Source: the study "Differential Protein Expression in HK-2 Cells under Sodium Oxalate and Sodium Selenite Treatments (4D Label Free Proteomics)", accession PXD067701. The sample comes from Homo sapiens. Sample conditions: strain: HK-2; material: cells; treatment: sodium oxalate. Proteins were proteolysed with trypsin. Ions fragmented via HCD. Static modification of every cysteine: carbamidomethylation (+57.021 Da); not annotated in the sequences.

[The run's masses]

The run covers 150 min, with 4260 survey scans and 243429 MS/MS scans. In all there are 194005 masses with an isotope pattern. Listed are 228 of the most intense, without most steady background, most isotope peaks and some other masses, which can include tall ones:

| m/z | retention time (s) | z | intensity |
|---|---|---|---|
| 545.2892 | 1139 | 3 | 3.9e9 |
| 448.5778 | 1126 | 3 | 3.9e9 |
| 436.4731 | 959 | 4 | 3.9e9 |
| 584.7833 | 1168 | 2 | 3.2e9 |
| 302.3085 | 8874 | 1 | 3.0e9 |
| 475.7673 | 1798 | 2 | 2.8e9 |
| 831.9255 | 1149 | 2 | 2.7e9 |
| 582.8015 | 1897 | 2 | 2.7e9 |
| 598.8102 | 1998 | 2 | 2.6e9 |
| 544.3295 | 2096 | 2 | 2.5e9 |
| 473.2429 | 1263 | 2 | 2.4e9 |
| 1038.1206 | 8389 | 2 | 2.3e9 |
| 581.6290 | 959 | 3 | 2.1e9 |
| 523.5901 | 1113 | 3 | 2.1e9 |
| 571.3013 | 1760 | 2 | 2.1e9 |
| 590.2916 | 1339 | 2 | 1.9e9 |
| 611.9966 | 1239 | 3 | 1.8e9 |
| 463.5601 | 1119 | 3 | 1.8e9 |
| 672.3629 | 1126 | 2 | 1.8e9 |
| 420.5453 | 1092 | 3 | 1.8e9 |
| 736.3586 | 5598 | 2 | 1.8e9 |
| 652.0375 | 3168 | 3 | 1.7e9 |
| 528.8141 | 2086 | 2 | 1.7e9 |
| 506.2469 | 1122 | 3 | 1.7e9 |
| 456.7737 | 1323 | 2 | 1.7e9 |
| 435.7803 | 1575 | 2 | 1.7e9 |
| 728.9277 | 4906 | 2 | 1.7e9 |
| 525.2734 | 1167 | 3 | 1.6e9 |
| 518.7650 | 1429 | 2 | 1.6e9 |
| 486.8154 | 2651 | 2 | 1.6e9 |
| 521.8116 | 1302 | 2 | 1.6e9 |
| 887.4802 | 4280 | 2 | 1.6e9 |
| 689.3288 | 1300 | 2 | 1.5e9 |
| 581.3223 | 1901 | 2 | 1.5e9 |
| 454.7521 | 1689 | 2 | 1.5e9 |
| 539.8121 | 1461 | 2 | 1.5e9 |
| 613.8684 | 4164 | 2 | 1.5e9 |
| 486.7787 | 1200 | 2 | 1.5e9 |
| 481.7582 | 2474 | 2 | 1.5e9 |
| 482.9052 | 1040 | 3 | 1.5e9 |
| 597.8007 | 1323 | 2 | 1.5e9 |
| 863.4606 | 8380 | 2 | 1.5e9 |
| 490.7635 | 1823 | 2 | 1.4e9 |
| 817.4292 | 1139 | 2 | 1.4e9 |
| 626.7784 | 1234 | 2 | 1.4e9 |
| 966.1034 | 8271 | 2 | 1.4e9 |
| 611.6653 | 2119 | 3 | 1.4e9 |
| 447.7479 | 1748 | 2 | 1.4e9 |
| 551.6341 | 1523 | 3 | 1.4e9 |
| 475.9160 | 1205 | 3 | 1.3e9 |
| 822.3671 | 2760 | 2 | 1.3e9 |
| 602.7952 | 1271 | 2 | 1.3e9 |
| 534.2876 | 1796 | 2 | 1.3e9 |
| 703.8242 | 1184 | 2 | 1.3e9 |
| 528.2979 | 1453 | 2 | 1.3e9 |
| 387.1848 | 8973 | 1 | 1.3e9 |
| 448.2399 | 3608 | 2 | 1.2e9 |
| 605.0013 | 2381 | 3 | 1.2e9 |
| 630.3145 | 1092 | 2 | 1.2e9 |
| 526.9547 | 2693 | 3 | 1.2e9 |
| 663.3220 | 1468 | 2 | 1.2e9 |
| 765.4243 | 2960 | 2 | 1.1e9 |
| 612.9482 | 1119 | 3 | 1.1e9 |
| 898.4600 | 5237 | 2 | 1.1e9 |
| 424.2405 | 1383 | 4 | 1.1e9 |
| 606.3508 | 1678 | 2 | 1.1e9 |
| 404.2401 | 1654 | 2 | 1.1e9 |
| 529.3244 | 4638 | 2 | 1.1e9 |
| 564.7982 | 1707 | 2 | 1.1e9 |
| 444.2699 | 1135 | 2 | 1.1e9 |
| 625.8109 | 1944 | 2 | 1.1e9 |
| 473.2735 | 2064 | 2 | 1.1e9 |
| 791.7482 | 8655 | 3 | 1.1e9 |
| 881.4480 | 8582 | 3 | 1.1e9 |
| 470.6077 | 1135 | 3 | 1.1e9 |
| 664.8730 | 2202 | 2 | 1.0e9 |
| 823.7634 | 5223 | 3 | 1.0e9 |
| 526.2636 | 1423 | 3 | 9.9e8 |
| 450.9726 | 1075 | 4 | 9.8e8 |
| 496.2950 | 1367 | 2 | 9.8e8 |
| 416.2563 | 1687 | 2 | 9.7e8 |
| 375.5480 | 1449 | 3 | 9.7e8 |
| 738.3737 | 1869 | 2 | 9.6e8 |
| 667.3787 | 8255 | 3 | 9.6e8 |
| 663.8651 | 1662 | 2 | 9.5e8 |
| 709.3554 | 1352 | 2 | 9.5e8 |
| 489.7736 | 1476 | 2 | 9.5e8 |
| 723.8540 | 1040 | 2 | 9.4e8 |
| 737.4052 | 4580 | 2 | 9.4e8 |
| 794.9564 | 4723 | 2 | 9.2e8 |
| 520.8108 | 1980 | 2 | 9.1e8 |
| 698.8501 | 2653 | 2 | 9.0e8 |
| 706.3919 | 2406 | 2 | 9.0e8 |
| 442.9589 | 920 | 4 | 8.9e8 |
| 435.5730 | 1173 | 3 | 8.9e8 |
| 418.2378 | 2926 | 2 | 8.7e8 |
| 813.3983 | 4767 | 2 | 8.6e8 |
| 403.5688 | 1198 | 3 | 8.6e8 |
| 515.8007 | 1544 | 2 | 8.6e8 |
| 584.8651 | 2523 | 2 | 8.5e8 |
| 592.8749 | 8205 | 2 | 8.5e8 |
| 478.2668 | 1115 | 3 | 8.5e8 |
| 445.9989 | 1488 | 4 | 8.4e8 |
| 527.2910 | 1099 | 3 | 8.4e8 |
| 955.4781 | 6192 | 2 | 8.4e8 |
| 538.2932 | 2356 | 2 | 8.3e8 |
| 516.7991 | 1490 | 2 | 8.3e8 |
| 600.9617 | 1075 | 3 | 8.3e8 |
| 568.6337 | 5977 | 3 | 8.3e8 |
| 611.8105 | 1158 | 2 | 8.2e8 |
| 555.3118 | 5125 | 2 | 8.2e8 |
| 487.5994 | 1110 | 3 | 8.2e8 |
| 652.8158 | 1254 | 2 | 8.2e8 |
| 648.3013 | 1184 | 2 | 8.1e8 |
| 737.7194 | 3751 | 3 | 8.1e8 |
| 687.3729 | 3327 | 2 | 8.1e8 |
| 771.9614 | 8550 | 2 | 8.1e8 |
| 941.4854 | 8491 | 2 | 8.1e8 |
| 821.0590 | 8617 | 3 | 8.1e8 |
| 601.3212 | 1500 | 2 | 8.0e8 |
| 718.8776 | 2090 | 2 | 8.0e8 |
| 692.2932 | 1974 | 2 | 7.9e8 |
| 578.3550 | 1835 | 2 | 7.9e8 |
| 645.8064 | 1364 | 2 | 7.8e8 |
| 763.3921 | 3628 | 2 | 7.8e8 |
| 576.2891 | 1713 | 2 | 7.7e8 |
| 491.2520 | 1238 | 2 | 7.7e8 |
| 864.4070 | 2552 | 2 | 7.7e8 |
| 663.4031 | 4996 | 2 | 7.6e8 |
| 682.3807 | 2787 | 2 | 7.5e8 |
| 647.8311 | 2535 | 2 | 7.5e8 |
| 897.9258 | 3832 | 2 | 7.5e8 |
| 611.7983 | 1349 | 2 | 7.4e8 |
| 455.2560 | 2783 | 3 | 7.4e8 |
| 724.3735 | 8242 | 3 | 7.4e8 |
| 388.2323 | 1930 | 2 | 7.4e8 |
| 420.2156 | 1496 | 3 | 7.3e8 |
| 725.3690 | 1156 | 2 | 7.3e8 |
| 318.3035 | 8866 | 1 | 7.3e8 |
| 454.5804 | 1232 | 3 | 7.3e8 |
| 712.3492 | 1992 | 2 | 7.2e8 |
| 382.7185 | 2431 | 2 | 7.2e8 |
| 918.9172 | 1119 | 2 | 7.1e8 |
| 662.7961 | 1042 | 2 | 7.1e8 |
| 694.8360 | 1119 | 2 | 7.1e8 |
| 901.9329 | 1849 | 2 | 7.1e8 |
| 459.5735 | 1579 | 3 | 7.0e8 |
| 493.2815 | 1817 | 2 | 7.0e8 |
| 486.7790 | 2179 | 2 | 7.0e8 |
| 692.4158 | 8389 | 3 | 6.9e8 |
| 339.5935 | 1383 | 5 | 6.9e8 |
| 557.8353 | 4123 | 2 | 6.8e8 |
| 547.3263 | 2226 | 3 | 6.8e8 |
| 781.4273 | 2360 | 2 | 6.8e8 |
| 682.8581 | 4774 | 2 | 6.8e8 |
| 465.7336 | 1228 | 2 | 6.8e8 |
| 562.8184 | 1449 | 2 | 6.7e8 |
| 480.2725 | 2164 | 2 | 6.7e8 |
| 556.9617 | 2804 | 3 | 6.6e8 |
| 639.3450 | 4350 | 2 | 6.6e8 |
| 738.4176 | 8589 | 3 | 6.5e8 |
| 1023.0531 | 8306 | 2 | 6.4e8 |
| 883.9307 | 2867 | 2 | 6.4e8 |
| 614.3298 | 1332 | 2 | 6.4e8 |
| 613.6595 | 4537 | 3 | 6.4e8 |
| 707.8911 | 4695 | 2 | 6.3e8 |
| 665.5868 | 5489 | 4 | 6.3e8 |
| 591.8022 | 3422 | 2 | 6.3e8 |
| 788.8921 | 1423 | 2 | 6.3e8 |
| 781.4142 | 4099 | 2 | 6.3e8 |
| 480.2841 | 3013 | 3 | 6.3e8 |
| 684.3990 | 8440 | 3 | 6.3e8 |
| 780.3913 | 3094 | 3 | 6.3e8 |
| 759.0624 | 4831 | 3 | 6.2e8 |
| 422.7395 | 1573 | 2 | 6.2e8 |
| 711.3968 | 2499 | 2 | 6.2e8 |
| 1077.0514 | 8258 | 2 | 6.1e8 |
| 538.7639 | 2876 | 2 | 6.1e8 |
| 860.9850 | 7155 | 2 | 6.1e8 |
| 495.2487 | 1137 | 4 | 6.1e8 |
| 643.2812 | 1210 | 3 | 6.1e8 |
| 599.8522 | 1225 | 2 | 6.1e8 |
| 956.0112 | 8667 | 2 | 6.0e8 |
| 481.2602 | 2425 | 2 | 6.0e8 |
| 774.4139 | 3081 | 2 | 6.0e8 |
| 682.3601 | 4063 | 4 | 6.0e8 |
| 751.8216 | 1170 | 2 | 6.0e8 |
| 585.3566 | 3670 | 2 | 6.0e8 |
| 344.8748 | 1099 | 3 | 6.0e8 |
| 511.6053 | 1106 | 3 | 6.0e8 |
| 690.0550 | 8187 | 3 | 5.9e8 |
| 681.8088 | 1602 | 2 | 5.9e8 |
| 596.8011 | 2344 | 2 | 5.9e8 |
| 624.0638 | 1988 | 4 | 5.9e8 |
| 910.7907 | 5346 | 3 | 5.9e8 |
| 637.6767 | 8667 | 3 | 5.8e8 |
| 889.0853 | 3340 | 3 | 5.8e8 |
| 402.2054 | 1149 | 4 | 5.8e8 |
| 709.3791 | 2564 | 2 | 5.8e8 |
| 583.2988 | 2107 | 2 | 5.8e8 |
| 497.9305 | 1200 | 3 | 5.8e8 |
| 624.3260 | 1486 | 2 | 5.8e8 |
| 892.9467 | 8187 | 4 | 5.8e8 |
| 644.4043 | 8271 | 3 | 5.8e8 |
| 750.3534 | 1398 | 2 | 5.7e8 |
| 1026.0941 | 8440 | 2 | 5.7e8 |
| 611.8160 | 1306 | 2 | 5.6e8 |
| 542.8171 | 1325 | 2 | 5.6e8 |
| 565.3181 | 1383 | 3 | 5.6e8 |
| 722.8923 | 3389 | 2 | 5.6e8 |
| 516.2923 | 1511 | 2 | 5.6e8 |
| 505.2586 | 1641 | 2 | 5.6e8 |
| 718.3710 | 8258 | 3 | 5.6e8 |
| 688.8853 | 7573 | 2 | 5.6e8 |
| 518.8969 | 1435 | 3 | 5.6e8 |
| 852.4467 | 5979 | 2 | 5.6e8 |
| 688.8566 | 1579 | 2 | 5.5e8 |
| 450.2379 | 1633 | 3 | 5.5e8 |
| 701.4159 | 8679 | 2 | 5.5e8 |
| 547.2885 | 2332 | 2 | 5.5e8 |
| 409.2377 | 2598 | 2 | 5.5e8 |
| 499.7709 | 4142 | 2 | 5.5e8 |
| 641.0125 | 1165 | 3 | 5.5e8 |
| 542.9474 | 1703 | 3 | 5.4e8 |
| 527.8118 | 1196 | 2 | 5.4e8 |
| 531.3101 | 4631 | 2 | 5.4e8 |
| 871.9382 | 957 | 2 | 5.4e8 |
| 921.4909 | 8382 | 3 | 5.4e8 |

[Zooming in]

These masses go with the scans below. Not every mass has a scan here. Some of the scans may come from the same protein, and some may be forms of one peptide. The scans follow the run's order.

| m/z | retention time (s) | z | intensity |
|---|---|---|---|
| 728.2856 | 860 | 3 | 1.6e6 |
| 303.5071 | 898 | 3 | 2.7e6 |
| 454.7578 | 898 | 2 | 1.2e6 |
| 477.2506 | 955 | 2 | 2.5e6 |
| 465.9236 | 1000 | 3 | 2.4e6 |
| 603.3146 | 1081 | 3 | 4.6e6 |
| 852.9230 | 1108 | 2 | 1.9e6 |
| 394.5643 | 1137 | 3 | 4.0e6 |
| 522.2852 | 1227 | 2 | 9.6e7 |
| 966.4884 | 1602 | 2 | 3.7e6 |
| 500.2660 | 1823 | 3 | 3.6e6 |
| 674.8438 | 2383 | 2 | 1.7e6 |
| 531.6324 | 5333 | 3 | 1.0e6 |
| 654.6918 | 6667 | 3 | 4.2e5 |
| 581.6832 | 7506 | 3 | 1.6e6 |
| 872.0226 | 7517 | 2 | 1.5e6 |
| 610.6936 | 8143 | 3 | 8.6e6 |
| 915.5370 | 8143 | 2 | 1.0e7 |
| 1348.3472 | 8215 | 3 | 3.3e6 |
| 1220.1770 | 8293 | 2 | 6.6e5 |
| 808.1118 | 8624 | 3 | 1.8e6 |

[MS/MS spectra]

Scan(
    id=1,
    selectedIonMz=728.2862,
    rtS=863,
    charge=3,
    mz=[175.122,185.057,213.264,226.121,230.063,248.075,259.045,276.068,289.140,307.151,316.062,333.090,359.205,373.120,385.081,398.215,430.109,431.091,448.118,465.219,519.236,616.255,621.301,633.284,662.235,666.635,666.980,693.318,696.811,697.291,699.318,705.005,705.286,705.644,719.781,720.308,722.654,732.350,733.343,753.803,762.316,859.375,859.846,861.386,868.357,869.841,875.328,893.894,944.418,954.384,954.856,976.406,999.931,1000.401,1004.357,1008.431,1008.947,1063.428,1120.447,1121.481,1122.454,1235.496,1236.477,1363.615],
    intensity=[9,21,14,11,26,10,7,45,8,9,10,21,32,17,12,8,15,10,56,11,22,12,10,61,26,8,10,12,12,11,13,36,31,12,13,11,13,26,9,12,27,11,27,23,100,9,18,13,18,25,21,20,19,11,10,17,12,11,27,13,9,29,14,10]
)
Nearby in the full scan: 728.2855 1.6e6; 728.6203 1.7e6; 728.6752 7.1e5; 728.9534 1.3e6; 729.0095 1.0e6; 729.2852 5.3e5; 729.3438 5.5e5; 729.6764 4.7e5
Proposed peptides:
1. CDGDPDCKDGSDEVNCPSR, almost certain, 99%
Protein: Very low-density lipoprotein receptor (VLDLR, P98155)
Fragment annotation:
175.122  y1
276.068  b2
333.090  b3
359.205  y3
373.120  int PDC
430.109  b4-H2O
448.118  b4
519.236  y4
616.255  y5-NH3
633.284  y5
732.350  y6
753.803  y13-NH3²⁺
762.316  y13²⁺
859.846  y15-NH3²⁺
861.386  y7
868.357  y15²⁺
954.384  y17²⁺
976.406  y8
1063.428  y9
1120.447  y10
1235.496  y11
1363.615  y12

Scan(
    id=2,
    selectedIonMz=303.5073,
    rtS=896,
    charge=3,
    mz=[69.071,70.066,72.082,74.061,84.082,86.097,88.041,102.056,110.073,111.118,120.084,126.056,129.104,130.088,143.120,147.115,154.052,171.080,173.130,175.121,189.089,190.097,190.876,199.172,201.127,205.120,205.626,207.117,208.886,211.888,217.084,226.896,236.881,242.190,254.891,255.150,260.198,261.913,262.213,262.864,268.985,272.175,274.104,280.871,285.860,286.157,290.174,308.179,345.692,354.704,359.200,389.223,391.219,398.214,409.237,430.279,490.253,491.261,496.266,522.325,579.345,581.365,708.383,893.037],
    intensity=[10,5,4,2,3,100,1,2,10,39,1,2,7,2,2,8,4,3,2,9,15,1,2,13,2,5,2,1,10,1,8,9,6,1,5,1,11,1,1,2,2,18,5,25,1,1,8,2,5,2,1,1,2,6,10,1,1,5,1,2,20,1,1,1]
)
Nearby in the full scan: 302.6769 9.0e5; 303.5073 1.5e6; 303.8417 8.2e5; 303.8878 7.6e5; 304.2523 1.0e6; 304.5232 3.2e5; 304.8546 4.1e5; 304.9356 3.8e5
Proposed peptides:
1. ISEGLHPR, almost certain, 99%
Protein: T-complex protein 1 subunit zeta (CCT6A, P40227) (or a close relative)
Fragment annotation:
70.066  immonium P
86.097  immonium L/I
102.056  immonium E
110.073  immonium H
173.130  a2
175.121  y1
189.089  int SE-CO
201.127  b2
205.120  y3²⁺
217.084  int SE
255.150  y2-NH3
272.175  y2
274.104  int SEG
290.174  y5²⁺
345.692  y6-H2O²⁺
354.704  y6²⁺
398.214  y7²⁺
409.237  y3
522.325  y4
579.345  y5
708.383  y6

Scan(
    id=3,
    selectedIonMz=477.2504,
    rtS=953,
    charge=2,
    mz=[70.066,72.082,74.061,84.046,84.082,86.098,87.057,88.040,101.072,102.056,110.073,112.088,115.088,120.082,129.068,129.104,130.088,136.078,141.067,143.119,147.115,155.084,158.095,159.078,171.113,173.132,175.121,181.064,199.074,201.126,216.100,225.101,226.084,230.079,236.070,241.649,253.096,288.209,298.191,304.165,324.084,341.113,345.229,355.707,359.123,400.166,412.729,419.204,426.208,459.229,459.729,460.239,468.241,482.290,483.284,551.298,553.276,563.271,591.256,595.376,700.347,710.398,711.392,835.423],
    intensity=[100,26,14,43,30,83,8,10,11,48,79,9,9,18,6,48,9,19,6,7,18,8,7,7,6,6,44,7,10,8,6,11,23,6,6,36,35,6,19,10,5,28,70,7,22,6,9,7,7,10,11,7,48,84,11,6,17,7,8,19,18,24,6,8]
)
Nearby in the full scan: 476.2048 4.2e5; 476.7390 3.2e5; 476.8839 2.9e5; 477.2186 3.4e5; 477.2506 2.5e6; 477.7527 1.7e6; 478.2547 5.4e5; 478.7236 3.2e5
Proposed peptides:
1. ENDIHGLR, almost certain, 99%
Protein: Keratin, type I cytoskeletal 18 (KRT18, P05783) (or a close relative)
Fragment annotation:
84.046  immonium E-H2O
86.098  immonium L/I
87.057  immonium N
88.040  immonium D
102.056  a1
110.073  immonium H
112.088  immonium R-NH3
143.119  int GL-CO
158.095  y1-NH3
171.113  int GL
175.121  y1
216.100  a2
226.084  b2-H2O
230.079  int ND
241.649  y4²⁺
288.209  y2
298.191  y5²⁺
341.113  b3-H2O
345.229  y3
355.707  y6²⁺
359.123  b3
412.729  y7²⁺
468.241  prec-H2O²⁺
482.290  y4
591.256  b5-H2O
595.376  y5
710.398  y6

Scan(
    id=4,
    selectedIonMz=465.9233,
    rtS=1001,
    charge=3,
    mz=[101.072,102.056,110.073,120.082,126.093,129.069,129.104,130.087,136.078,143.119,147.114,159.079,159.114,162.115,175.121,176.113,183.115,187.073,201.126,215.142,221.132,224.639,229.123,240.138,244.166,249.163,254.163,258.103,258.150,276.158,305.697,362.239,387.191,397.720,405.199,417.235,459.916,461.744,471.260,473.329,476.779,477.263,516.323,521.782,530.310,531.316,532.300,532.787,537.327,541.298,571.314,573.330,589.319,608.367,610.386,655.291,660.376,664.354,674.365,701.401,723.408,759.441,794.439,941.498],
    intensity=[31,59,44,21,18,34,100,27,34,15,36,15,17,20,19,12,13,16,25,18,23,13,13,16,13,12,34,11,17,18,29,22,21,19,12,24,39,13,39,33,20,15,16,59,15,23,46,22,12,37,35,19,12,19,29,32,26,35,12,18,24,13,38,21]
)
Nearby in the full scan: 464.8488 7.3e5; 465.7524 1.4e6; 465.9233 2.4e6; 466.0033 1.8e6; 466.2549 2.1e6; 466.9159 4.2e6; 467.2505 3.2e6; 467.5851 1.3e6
Proposed peptides:
1. QSVENDIHGLRK, highly likely, 90%
Protein: Keratin, type I cytoskeletal 18 (KRT18, P05783) (or a close relative)
Fragment annotation:
101.072  a1
102.056  immonium E
110.073  immonium H
129.104  y1-H2O
130.087  y1-NH3
147.114  y1
305.697  y5²⁺
362.239  y6²⁺
459.916  prec-H2O³⁺
473.329  y4
476.779  y8²⁺
532.787  y9-NH3²⁺
541.298  y9²⁺
610.386  y5

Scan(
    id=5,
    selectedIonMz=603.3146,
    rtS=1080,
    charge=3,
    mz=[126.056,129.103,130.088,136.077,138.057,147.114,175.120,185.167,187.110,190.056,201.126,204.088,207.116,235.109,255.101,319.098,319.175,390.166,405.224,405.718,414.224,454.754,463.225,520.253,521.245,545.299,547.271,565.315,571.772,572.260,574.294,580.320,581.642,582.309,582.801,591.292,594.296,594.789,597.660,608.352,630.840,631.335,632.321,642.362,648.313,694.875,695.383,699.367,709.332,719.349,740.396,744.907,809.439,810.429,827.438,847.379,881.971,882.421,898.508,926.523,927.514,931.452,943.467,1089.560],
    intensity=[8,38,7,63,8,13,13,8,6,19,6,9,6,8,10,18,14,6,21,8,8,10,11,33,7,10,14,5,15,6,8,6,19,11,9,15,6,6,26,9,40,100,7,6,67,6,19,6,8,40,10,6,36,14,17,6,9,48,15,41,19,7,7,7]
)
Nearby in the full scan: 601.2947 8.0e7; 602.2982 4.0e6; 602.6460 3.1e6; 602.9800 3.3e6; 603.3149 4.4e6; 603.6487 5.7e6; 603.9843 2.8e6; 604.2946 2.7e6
Proposed peptides:
1. ARPVSSAASVYAGAGGSGSR, almost certain, 99%
Protein: Keratin, type I cytoskeletal 18 (KRT18, P05783) (or a close relative)
Fragment annotation:
136.077  immonium Y
175.120  y1
187.110  int VS
207.116  int YA-CO
235.109  int YA
319.175  y3
405.224  b9-H2O²⁺
405.718  b9-NH3²⁺
414.224  b9²⁺
454.754  b10-H2O²⁺
463.225  y5
520.253  y6
545.299  b11²⁺
580.320  b6-H2O
591.292  y7
648.313  y8
719.349  y9
740.396  b8
809.439  b9-H2O
810.429  b9-NH3
827.438  b9
882.421  y10
926.523  b10
1089.560  b11

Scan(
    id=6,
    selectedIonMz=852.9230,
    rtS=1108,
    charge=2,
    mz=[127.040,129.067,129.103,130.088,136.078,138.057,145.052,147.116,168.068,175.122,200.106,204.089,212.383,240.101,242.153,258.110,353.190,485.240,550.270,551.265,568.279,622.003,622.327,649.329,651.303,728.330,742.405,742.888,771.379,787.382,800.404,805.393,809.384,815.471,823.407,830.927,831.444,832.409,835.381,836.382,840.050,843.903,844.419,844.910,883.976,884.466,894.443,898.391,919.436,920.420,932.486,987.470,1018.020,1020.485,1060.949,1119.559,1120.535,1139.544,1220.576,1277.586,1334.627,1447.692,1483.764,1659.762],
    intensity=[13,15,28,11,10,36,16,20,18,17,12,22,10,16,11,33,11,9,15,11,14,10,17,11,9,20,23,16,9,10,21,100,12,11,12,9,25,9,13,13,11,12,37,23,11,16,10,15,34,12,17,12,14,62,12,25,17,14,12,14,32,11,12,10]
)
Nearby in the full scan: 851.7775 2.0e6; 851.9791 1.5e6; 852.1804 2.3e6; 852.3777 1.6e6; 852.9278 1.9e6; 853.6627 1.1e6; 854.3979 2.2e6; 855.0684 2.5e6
Proposed peptides:
1. EQLGGTVTNPGGSGTSSR, almost certain, 99%
Protein: Syntaxin-binding protein 2 (STXBP2, Q15833)
Fragment annotation:
175.122  y1
240.101  b2-H2O
258.110  b2
353.190  b3-H2O
485.240  b5
551.265  y12-H2O²⁺
568.279  b6-H2O
651.303  y7
787.382  y9-H2O
805.393  y9
843.903  prec-H2O²⁺
844.419  prec-NH3²⁺
919.436  y10
1020.485  y11
1119.559  y12
1220.576  y13
1277.586  y14
1334.627  y15
1447.692  y16

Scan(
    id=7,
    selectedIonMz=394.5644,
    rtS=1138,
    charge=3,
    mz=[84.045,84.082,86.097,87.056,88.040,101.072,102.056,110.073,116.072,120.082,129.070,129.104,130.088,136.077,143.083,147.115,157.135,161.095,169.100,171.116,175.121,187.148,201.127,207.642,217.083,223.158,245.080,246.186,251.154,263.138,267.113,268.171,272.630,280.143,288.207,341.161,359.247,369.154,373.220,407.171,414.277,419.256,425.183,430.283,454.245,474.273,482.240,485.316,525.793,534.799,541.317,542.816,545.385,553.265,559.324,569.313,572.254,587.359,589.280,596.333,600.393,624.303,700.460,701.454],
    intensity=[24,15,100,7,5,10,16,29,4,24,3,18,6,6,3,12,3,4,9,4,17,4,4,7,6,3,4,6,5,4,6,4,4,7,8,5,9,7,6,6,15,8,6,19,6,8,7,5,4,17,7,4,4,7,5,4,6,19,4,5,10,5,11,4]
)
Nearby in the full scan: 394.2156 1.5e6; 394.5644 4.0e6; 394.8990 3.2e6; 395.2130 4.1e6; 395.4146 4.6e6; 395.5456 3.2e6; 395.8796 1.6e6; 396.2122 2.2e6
Proposed peptides:
1. IGSSHILTPTR, almost certain, 99%
Protein: Syntaxin-binding protein 2 (STXBP2, Q15833)
Fragment annotation:
86.097  immonium L/I
110.073  immonium H
171.116  b2
175.121  y1
369.154  int GSSH
373.220  y3
419.256  y7²⁺
454.245  a5
474.273  y4
482.240  b5
525.793  y10-H2O²⁺
534.799  y10²⁺
587.359  y5

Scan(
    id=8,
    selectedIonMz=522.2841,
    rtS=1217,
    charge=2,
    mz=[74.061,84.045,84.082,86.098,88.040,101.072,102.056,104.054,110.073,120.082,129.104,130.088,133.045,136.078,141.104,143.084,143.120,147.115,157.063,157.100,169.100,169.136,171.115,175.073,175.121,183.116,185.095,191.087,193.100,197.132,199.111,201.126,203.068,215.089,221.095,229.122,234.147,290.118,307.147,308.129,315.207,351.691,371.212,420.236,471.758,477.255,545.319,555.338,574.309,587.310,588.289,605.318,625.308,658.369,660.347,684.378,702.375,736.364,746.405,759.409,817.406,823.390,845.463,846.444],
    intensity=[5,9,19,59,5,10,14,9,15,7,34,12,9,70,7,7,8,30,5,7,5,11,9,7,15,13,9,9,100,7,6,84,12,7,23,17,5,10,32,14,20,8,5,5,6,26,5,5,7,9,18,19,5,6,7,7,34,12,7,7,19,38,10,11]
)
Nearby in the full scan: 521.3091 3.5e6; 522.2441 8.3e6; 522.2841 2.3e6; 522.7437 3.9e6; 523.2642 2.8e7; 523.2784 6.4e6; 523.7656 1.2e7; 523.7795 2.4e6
Proposed peptides:
1. TPSNADIGLR, less likely, 15%
2. TPEERAAAAK, less likely, 15%
3. another sequence or form, more likely than not, 70%
Protein: 2',5'-phosphodiesterase 12 (PDE12, Q6L8Q7), if the peptide is right
Fragment annotation, taking the likeliest candidate:
74.061  a1
86.098  immonium L/I
88.040  immonium D
171.115  a2
175.121  y1
199.111  b2
471.758  y9²⁺
845.463  y8

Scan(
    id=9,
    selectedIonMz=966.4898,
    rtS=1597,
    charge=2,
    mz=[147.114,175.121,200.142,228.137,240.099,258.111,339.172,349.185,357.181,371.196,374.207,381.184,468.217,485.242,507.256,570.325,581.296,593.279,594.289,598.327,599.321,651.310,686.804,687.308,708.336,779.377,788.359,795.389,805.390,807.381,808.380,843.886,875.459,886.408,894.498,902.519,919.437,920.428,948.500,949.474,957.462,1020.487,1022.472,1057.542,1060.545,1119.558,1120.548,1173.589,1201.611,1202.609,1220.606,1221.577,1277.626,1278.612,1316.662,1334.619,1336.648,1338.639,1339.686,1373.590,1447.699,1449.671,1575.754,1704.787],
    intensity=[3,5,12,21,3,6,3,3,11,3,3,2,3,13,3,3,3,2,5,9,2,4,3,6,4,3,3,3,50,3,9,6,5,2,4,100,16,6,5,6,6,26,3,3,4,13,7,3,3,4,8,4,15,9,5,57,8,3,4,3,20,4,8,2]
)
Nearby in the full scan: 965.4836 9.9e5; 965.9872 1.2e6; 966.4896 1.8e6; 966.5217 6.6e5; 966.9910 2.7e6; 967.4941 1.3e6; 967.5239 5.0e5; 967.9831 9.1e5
Relative to scan 6, the neutral mass is about 227.13 Da heavier. Shared peaks include that scan's y1, y7, y9, y10, y11, y12, y15 and y16. Shifted by that mass: scan 6's b2 to 485.242 (b4 here).
Proposed peptides:
1. NLEQLGGTVTNPGGSGTSSR, almost certain, 99%
Protein: Syntaxin-binding protein 2 (STXBP2, Q15833)
Fragment annotation:
175.121  y1
200.142  a2
228.137  b2
240.099  int EQ-H2O
258.111  int EQ
339.172  b3-H2O
349.185  y3
357.181  b3
371.196  int LEQ
468.217  b4-NH3
485.242  b4
507.256  y5
581.296  b5-NH3
594.289  y6
598.327  b5
651.310  y7
708.336  y8
779.377  y17-H2O²⁺
788.359  y9-NH3
805.390  y9
919.437  y10
957.462  prec-H2O²⁺
1020.487  y11
1119.558  y12
1202.609  y13-H2O
1220.606  y13
1277.626  y14
1334.619  y15
1447.699  y16
1575.754  y17

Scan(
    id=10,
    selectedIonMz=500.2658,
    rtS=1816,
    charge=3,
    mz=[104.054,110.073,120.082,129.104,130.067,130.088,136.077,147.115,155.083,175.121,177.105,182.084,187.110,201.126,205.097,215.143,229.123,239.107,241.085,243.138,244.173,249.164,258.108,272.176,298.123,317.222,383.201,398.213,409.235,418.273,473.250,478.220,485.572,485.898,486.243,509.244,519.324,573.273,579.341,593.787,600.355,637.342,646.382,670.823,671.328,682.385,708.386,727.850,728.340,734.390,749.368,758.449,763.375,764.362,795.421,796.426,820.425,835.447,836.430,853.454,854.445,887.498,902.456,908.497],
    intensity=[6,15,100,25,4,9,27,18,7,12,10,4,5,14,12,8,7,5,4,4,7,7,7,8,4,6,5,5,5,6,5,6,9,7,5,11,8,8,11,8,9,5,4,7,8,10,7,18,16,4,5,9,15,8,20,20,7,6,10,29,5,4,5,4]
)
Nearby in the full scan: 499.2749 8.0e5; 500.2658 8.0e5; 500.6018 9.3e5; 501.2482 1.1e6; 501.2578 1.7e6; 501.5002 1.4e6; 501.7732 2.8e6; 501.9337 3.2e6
Against scan 2, this peptide measures about 590.28 Da heavier. Shared peaks include that scan's y1, y2, y3, y5, y6 and y7²⁺.
Proposed peptides:
1. QADLYISEGLHPR, almost certain, 99%
Protein: T-complex protein 1 subunit zeta (CCT6A, P40227) (or a close relative)
Fragment annotation:
110.073  immonium H
136.077  immonium Y
175.121  y1
272.176  y2
398.213  y7²⁺
409.235  y3
573.273  b5-H2O
579.341  y5
708.386  y6
795.421  y7
908.497  y8

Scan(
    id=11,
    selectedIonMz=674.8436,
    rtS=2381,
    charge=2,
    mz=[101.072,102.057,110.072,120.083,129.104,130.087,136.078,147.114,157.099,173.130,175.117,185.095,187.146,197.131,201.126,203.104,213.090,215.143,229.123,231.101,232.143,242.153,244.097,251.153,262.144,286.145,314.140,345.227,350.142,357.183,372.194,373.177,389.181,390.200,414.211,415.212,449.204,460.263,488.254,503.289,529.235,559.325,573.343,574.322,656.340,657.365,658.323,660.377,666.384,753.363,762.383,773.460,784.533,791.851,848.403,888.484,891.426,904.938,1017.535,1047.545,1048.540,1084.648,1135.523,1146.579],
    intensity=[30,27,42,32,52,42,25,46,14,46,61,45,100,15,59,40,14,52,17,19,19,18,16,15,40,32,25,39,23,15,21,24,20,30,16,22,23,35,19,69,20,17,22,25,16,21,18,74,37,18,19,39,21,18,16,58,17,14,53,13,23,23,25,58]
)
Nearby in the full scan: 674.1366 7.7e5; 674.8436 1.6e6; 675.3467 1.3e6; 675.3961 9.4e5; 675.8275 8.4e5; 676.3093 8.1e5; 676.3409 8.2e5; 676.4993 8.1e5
Proposed peptides:
1. TTEEDLSIDIGR, almost certain, 99%
Protein: Very low-density lipoprotein receptor (VLDLR, P98155)
Fragment annotation:
102.057  immonium E
175.117  y1
185.095  b2-H2O
203.104  b2
232.143  y2
286.145  int DIG
314.140  b3-H2O
345.227  y3
460.263  y4
573.343  y5
660.377  y6
773.460  y7
888.484  y8
1017.535  y9
1146.579  y10

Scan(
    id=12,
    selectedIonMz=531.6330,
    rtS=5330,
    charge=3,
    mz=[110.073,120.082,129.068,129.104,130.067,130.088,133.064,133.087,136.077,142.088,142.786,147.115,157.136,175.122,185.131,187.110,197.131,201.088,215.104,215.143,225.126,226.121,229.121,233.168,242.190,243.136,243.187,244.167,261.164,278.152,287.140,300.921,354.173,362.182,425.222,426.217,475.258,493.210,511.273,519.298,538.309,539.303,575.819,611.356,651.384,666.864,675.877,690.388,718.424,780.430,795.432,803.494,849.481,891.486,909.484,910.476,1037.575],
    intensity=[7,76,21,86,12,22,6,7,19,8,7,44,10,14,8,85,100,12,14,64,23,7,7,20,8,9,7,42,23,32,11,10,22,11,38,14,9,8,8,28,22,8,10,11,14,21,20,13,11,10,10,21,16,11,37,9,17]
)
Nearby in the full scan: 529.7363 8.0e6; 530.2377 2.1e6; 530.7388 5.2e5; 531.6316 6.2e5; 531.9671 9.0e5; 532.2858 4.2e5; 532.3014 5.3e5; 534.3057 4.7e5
Proposed peptides:
1. EIEALKEELLFMK, almost certain, 99%
Protein: Keratin, type I cytoskeletal 18 (KRT18, P05783) (or a close relative)
Fragment annotation:
120.082  immonium F
129.104  y1-H2O
130.088  y1-NH3
147.115  y1
215.143  a2
225.126  b2-H2O
243.136  b2
278.152  y2
354.173  b3-H2O
425.222  y3
519.298  y8²⁺
538.309  y4
575.819  b10-H2O²⁺
611.356  y10²⁺
651.384  y5
666.864  y11-H2O²⁺
675.877  y11²⁺
780.430  y6
795.432  b7-H2O
891.486  y7-H2O
909.484  y7
1037.575  y8

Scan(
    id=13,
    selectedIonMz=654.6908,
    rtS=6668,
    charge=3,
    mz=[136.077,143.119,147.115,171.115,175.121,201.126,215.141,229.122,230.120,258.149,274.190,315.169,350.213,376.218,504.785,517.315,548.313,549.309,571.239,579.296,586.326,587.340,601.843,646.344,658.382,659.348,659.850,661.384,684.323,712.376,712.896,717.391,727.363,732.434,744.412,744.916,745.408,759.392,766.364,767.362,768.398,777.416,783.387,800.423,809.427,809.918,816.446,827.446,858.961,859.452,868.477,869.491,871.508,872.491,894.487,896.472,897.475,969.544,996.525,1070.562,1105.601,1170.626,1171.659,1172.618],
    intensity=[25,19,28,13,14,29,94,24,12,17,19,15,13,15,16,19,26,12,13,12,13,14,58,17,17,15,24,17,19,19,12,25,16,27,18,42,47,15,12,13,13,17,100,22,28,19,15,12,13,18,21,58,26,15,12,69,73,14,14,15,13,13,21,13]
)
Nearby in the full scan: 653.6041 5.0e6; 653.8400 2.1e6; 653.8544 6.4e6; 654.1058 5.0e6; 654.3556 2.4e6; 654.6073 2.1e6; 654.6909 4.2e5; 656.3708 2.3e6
Proposed peptides: no peptide assigned

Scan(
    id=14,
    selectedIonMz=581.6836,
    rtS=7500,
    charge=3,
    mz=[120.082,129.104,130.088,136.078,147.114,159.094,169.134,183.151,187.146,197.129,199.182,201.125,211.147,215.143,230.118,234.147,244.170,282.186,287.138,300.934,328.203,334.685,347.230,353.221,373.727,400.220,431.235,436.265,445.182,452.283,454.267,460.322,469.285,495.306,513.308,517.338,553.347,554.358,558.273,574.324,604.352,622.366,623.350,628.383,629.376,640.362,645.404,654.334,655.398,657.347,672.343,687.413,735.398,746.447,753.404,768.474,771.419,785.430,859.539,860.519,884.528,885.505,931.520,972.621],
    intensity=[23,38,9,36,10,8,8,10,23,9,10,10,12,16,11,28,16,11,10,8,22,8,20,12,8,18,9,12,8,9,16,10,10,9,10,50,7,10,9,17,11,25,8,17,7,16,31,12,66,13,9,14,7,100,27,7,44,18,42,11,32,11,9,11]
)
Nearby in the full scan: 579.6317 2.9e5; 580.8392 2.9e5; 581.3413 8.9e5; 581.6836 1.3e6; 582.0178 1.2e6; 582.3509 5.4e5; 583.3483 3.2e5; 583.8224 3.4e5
Proposed peptides:
1. VPLAATSMLITQGLISK, almost certain, 99%
Protein: OCIA domain-containing protein 1 (OCIAD1, Q9NX40)
Fragment annotation:
129.104  y1-H2O
130.088  y1-NH3
147.114  y1
169.134  a2
197.129  b2
234.147  y2
282.186  int PLA
287.138  int TQG
347.230  y3
353.221  int PLAA
373.727  y7²⁺
400.220  int ITQG
452.283  b5
454.267  int PLAAT
460.322  y4
517.338  y5
553.347  b6
622.366  b7-H2O
628.383  y6-NH3
640.362  b7
645.404  y6
746.447  y7
753.404  b8-H2O
771.419  b8
859.539  y8
972.621  y9

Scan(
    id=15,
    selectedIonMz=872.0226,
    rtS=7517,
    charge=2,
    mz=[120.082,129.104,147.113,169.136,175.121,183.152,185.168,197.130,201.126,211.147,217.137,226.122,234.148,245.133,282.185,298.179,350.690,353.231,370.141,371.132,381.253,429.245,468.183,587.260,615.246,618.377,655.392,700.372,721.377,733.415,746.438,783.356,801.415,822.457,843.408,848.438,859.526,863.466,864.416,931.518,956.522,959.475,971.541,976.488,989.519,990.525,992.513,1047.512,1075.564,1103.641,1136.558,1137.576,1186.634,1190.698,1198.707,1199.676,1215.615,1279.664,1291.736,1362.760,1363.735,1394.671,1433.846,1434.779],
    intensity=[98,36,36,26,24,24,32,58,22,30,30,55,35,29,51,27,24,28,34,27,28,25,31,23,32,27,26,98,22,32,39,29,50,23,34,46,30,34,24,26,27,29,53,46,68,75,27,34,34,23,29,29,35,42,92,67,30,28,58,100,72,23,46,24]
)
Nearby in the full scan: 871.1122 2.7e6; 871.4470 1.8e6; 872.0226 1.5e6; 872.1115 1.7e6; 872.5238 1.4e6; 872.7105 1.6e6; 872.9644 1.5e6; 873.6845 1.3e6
Same neutral mass as scan 14, in a different charge state and at about the same time. The peaks in common include that scan's b2, y1, y2, y7 and y8.
Proposed peptides:
1. VPLAATSMLITQGLISK, almost certain, 99%
Protein: OCIA domain-containing protein 1 (OCIAD1, Q9NX40)
Fragment annotation:
129.104  y1-H2O
147.113  y1
169.136  a2
197.130  b2
234.148  y2
381.253  b4
746.438  y7
859.526  y8
1103.641  y10
1190.698  y11
1291.736  y12
1362.760  y13

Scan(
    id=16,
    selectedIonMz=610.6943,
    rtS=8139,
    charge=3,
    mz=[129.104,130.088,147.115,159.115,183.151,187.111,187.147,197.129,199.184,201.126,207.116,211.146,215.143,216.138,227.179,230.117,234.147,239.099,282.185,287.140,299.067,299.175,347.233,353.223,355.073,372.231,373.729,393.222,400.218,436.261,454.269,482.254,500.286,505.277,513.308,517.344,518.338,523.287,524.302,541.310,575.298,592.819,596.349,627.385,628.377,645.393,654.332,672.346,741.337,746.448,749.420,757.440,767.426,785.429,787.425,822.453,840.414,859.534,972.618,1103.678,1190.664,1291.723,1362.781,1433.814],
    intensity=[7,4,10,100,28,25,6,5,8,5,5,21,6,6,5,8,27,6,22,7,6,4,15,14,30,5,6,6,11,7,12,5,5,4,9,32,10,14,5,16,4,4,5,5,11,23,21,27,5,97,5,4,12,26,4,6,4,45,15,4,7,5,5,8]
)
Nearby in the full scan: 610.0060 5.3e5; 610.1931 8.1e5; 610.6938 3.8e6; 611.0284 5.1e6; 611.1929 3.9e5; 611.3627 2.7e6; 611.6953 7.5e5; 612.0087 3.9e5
Compared with scan 15, this peptide measures about 87.03 Da heavier. The peaks in common include scan 15's y1, y2, y7, y8, y12 and y13.
Proposed peptides:
1. SVPLAATSMLITQGLISK, almost certain, 99%
Protein: OCIA domain-containing protein 1 (OCIAD1, Q9NX40)
Fragment annotation:
129.104  y1-H2O
130.088  y1-NH3
147.115  y1
159.115  a2
183.151  int PL-CO
187.111  b2
187.147  int IT-CO
197.129  int VP
199.184  int LI-CO
201.126  int IS
211.146  int PL
215.143  int IT
216.138  y2-H2O
227.179  int LI
230.117  int TQ
234.147  y2
282.185  int PLA
287.140  int TQG
299.175  int QGL
347.233  y3
353.223  int PLAA
373.729  y7²⁺
454.269  int PLAAT
517.344  y5
627.385  y6-H2O
628.377  y6-NH3
645.393  y6
746.448  y7
859.534  y8
972.618  y9
1103.678  y10
1291.723  y12
1362.781  y13
1433.814  y14

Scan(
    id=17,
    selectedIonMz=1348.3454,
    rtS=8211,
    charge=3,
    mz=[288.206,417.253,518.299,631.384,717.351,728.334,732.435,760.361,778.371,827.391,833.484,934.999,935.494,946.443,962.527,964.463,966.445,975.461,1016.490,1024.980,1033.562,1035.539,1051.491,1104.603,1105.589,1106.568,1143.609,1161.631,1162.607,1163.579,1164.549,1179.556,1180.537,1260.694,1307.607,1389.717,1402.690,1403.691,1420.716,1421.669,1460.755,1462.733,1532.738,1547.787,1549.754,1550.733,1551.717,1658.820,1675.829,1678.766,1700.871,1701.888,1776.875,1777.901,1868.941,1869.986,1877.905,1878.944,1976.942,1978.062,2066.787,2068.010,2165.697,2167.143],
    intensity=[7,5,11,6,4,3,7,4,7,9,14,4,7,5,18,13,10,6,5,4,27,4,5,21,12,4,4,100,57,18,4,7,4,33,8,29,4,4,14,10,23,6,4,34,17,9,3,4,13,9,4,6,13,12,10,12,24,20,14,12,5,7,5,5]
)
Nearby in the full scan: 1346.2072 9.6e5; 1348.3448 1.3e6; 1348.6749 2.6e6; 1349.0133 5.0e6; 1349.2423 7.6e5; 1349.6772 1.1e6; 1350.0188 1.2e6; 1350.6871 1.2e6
Proposed peptides:
1. EELDKYWSQQIEESTTVVTTQSAEVGAAETTLTELR, almost certain, 99%
Protein: Keratin, type I cytoskeletal 18 (KRT18, P05783) (or a close relative)
Fragment annotation:
288.206  y2
417.253  y3
518.299  y4
631.384  y5
732.435  y6
760.361  b6-H2O
778.371  b6
833.484  y7
946.443  b7-H2O
962.527  y8
964.463  b7
975.461  b16-H2O²⁺
1024.980  b17-H2O²⁺
1033.562  y9
1051.491  b8
1104.603  y10
1143.609  y11-H2O
1161.631  y11
1179.556  b9
1260.694  y12
1307.607  b10
1402.690  b11-H2O
1403.691  b11-H2O 13C
1460.755  y14
1532.738  b28-NH3²⁺
1549.754  b12
1658.820  y16-NH3
1678.766  b13

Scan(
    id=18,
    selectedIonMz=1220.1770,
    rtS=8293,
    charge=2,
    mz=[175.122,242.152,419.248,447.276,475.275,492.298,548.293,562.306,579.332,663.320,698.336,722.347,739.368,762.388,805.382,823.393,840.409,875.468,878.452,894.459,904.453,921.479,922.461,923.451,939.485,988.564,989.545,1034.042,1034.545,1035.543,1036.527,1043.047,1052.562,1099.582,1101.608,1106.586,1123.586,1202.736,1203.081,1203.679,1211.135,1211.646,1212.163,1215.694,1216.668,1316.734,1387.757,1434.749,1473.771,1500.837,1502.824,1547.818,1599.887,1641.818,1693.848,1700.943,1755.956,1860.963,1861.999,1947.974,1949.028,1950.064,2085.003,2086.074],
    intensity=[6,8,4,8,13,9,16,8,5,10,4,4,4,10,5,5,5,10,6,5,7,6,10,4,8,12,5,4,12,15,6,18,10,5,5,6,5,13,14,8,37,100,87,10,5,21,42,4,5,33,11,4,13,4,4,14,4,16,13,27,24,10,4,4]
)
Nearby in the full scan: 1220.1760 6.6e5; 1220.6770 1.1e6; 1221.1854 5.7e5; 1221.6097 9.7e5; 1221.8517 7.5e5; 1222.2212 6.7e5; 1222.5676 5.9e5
Proposed peptides:
1. QLLHSCTVIATNILLVDEIMR, almost certain, 99%
Protein: T-complex protein 1 subunit zeta (CCT6A, P40227) (or a close relative)
Fragment annotation:
175.122  y1
242.152  b2
419.248  y3
475.275  b4-NH3
492.298  b4
548.293  y4
562.306  b10²⁺
579.332  b5
663.320  y5
722.347  b6-NH3
739.368  b6
762.388  y6
823.393  b7-NH3
840.409  b7
875.468  y7
921.479  b8-H2O
922.461  b8-NH3
939.485  b8
988.564  y8
1034.042  y18-H2O²⁺
1034.545  b9-H2O
1035.543  b9-NH3
1043.047  y18²⁺
1052.562  b9
1099.582  y19²⁺
1106.586  b10-NH3
1123.586  b10
1211.135  prec-H2O²⁺
1211.646  prec-NH3²⁺
1215.694  y10
1316.734  y11
1387.757  y12
1434.749  b13-NH3
1500.837  y13
1547.818  b14-NH3
1599.887  y14
1700.943  y15
1860.963  y16

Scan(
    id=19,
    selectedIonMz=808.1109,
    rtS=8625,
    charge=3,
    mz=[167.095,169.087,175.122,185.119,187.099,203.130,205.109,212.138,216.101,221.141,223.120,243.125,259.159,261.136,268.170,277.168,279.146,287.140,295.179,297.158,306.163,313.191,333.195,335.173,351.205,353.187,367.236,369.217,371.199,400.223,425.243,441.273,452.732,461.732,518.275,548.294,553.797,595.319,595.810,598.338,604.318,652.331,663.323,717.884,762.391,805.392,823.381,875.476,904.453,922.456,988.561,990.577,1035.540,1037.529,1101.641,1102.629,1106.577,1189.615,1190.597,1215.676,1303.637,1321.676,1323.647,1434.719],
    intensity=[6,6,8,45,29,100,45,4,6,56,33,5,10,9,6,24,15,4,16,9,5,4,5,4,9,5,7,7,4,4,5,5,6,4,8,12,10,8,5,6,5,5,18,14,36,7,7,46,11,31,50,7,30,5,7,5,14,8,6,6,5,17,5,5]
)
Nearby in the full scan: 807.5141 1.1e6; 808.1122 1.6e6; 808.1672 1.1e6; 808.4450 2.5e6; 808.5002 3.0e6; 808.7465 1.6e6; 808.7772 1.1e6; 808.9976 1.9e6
Relative to scan 18, this peptide measures about 17.03 Da lighter. The peaks in common include that scan's y1, y4, y5, y6, y7, y8 and y10. Shifted by that mass, divided by the ion's charge: scan 18's b7 to 823.381, b8 to 922.456, b9 to 1035.540, b10 to 1106.577, b10²⁺ to 553.797.
Proposed peptides:
1. (pyro)-QLLHSCTVIATNILLVDEIMR, almost certain, 99%
Protein: T-complex protein 1 subunit zeta (CCT6A, P40227) (or a close relative)
Fragment annotation:
175.122  y1
287.140  int ATN
306.163  y2
400.223  int IATN
441.273  int LLVD
452.732  b8-H2O²⁺
461.732  b8²⁺
518.275  b9²⁺
548.294  y4
553.797  b10²⁺
595.319  b11-H2O²⁺
595.810  b11-NH3²⁺
604.318  b11²⁺
652.331  b12-H2O²⁺
663.323  y5
717.884  b13²⁺
762.391  y6
823.381  b7
875.476  y7
904.453  b8-H2O
922.456  b8
988.561  y8
1035.540  b9
1101.641  y9
1106.577  b10
1189.615  b11-H2O
1190.597  b11-NH3
1215.676  y10
1321.676  b12

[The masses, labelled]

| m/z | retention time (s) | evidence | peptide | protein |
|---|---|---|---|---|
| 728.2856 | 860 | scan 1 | CDGDPDCKDGSDEVNCPSR | VLDLR |
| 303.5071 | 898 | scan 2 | ISEGLHPR | CCT6A (or a close relative) |
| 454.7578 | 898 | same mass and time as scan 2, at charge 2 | ISEGLHPR | CCT6A (or a close relative) |
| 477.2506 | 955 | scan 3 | ENDIHGLR | KRT18 (or a close relative) |
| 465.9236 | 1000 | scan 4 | QSVENDIHGLRK | KRT18 (or a close relative) |
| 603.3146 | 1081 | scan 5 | ARPVSSAASVYAGAGGSGSR | KRT18 (or a close relative) |
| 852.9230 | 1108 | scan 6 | EQLGGTVTNPGGSGTSSR | STXBP2 |
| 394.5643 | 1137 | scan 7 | IGSSHILTPTR | STXBP2 |
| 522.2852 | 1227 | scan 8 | TPSNADIGLR (only a guess) | PDE12, if the peptide is right |
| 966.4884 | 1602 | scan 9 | NLEQLGGTVTNPGGSGTSSR | STXBP2 |
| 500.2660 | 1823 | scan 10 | QADLYISEGLHPR | CCT6A (or a close relative) |
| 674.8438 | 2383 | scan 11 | TTEEDLSIDIGR | VLDLR |
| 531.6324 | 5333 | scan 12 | EIEALKEELLFMK | KRT18 (or a close relative) |
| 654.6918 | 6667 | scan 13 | no label | - |
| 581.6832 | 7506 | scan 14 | VPLAATSMLITQGLISK | OCIAD1 |
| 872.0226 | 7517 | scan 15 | VPLAATSMLITQGLISK | OCIAD1 |
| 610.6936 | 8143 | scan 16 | SVPLAATSMLITQGLISK | OCIAD1 |
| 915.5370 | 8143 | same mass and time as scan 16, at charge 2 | SVPLAATSMLITQGLISK | OCIAD1 |
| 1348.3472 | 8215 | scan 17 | EELDKYWSQQIEESTTVVTTQSAEVGAAETTLTELR | KRT18 (or a close relative) |
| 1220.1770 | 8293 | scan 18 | QLLHSCTVIATNILLVDEIMR | CCT6A (or a close relative) |
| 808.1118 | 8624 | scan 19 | (pyro)-QLLHSCTVIATNILLVDEIMR | CCT6A (or a close relative) |

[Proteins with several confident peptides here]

- Scans 1 and 11: 2 peptides of Very low-density lipoprotein receptor (VLDLR, P98155). These scans cover residues 258-276 and 840-851 of its 873 residues.
- Scans 2, 10, 18 and 19: 3 peptides of T-complex protein 1 subunit zeta (CCT6A, P40227). These scans cover residues 105-117 and 503-523 of its 531 residues. Each could also come from a close relative.
- Scans 3, 4, 5, 12 and 17: 5 peptides of Keratin, type I cytoskeletal 18 (KRT18, P05783). These scans cover residues 26-45, 176-187, 202-214 and 265-300 of its 430 residues.
- Scans 6, 7 and 9: 3 peptides of Syntaxin-binding protein 2 (STXBP2, Q15833). These scans cover residues 440-459 and 565-575 of its 593 residues.
- Scans 14, 15 and 16: 2 peptides of OCIA domain-containing protein 1 (OCIAD1, Q9NX40). These scans cover residues 47-64 of its 245 residues.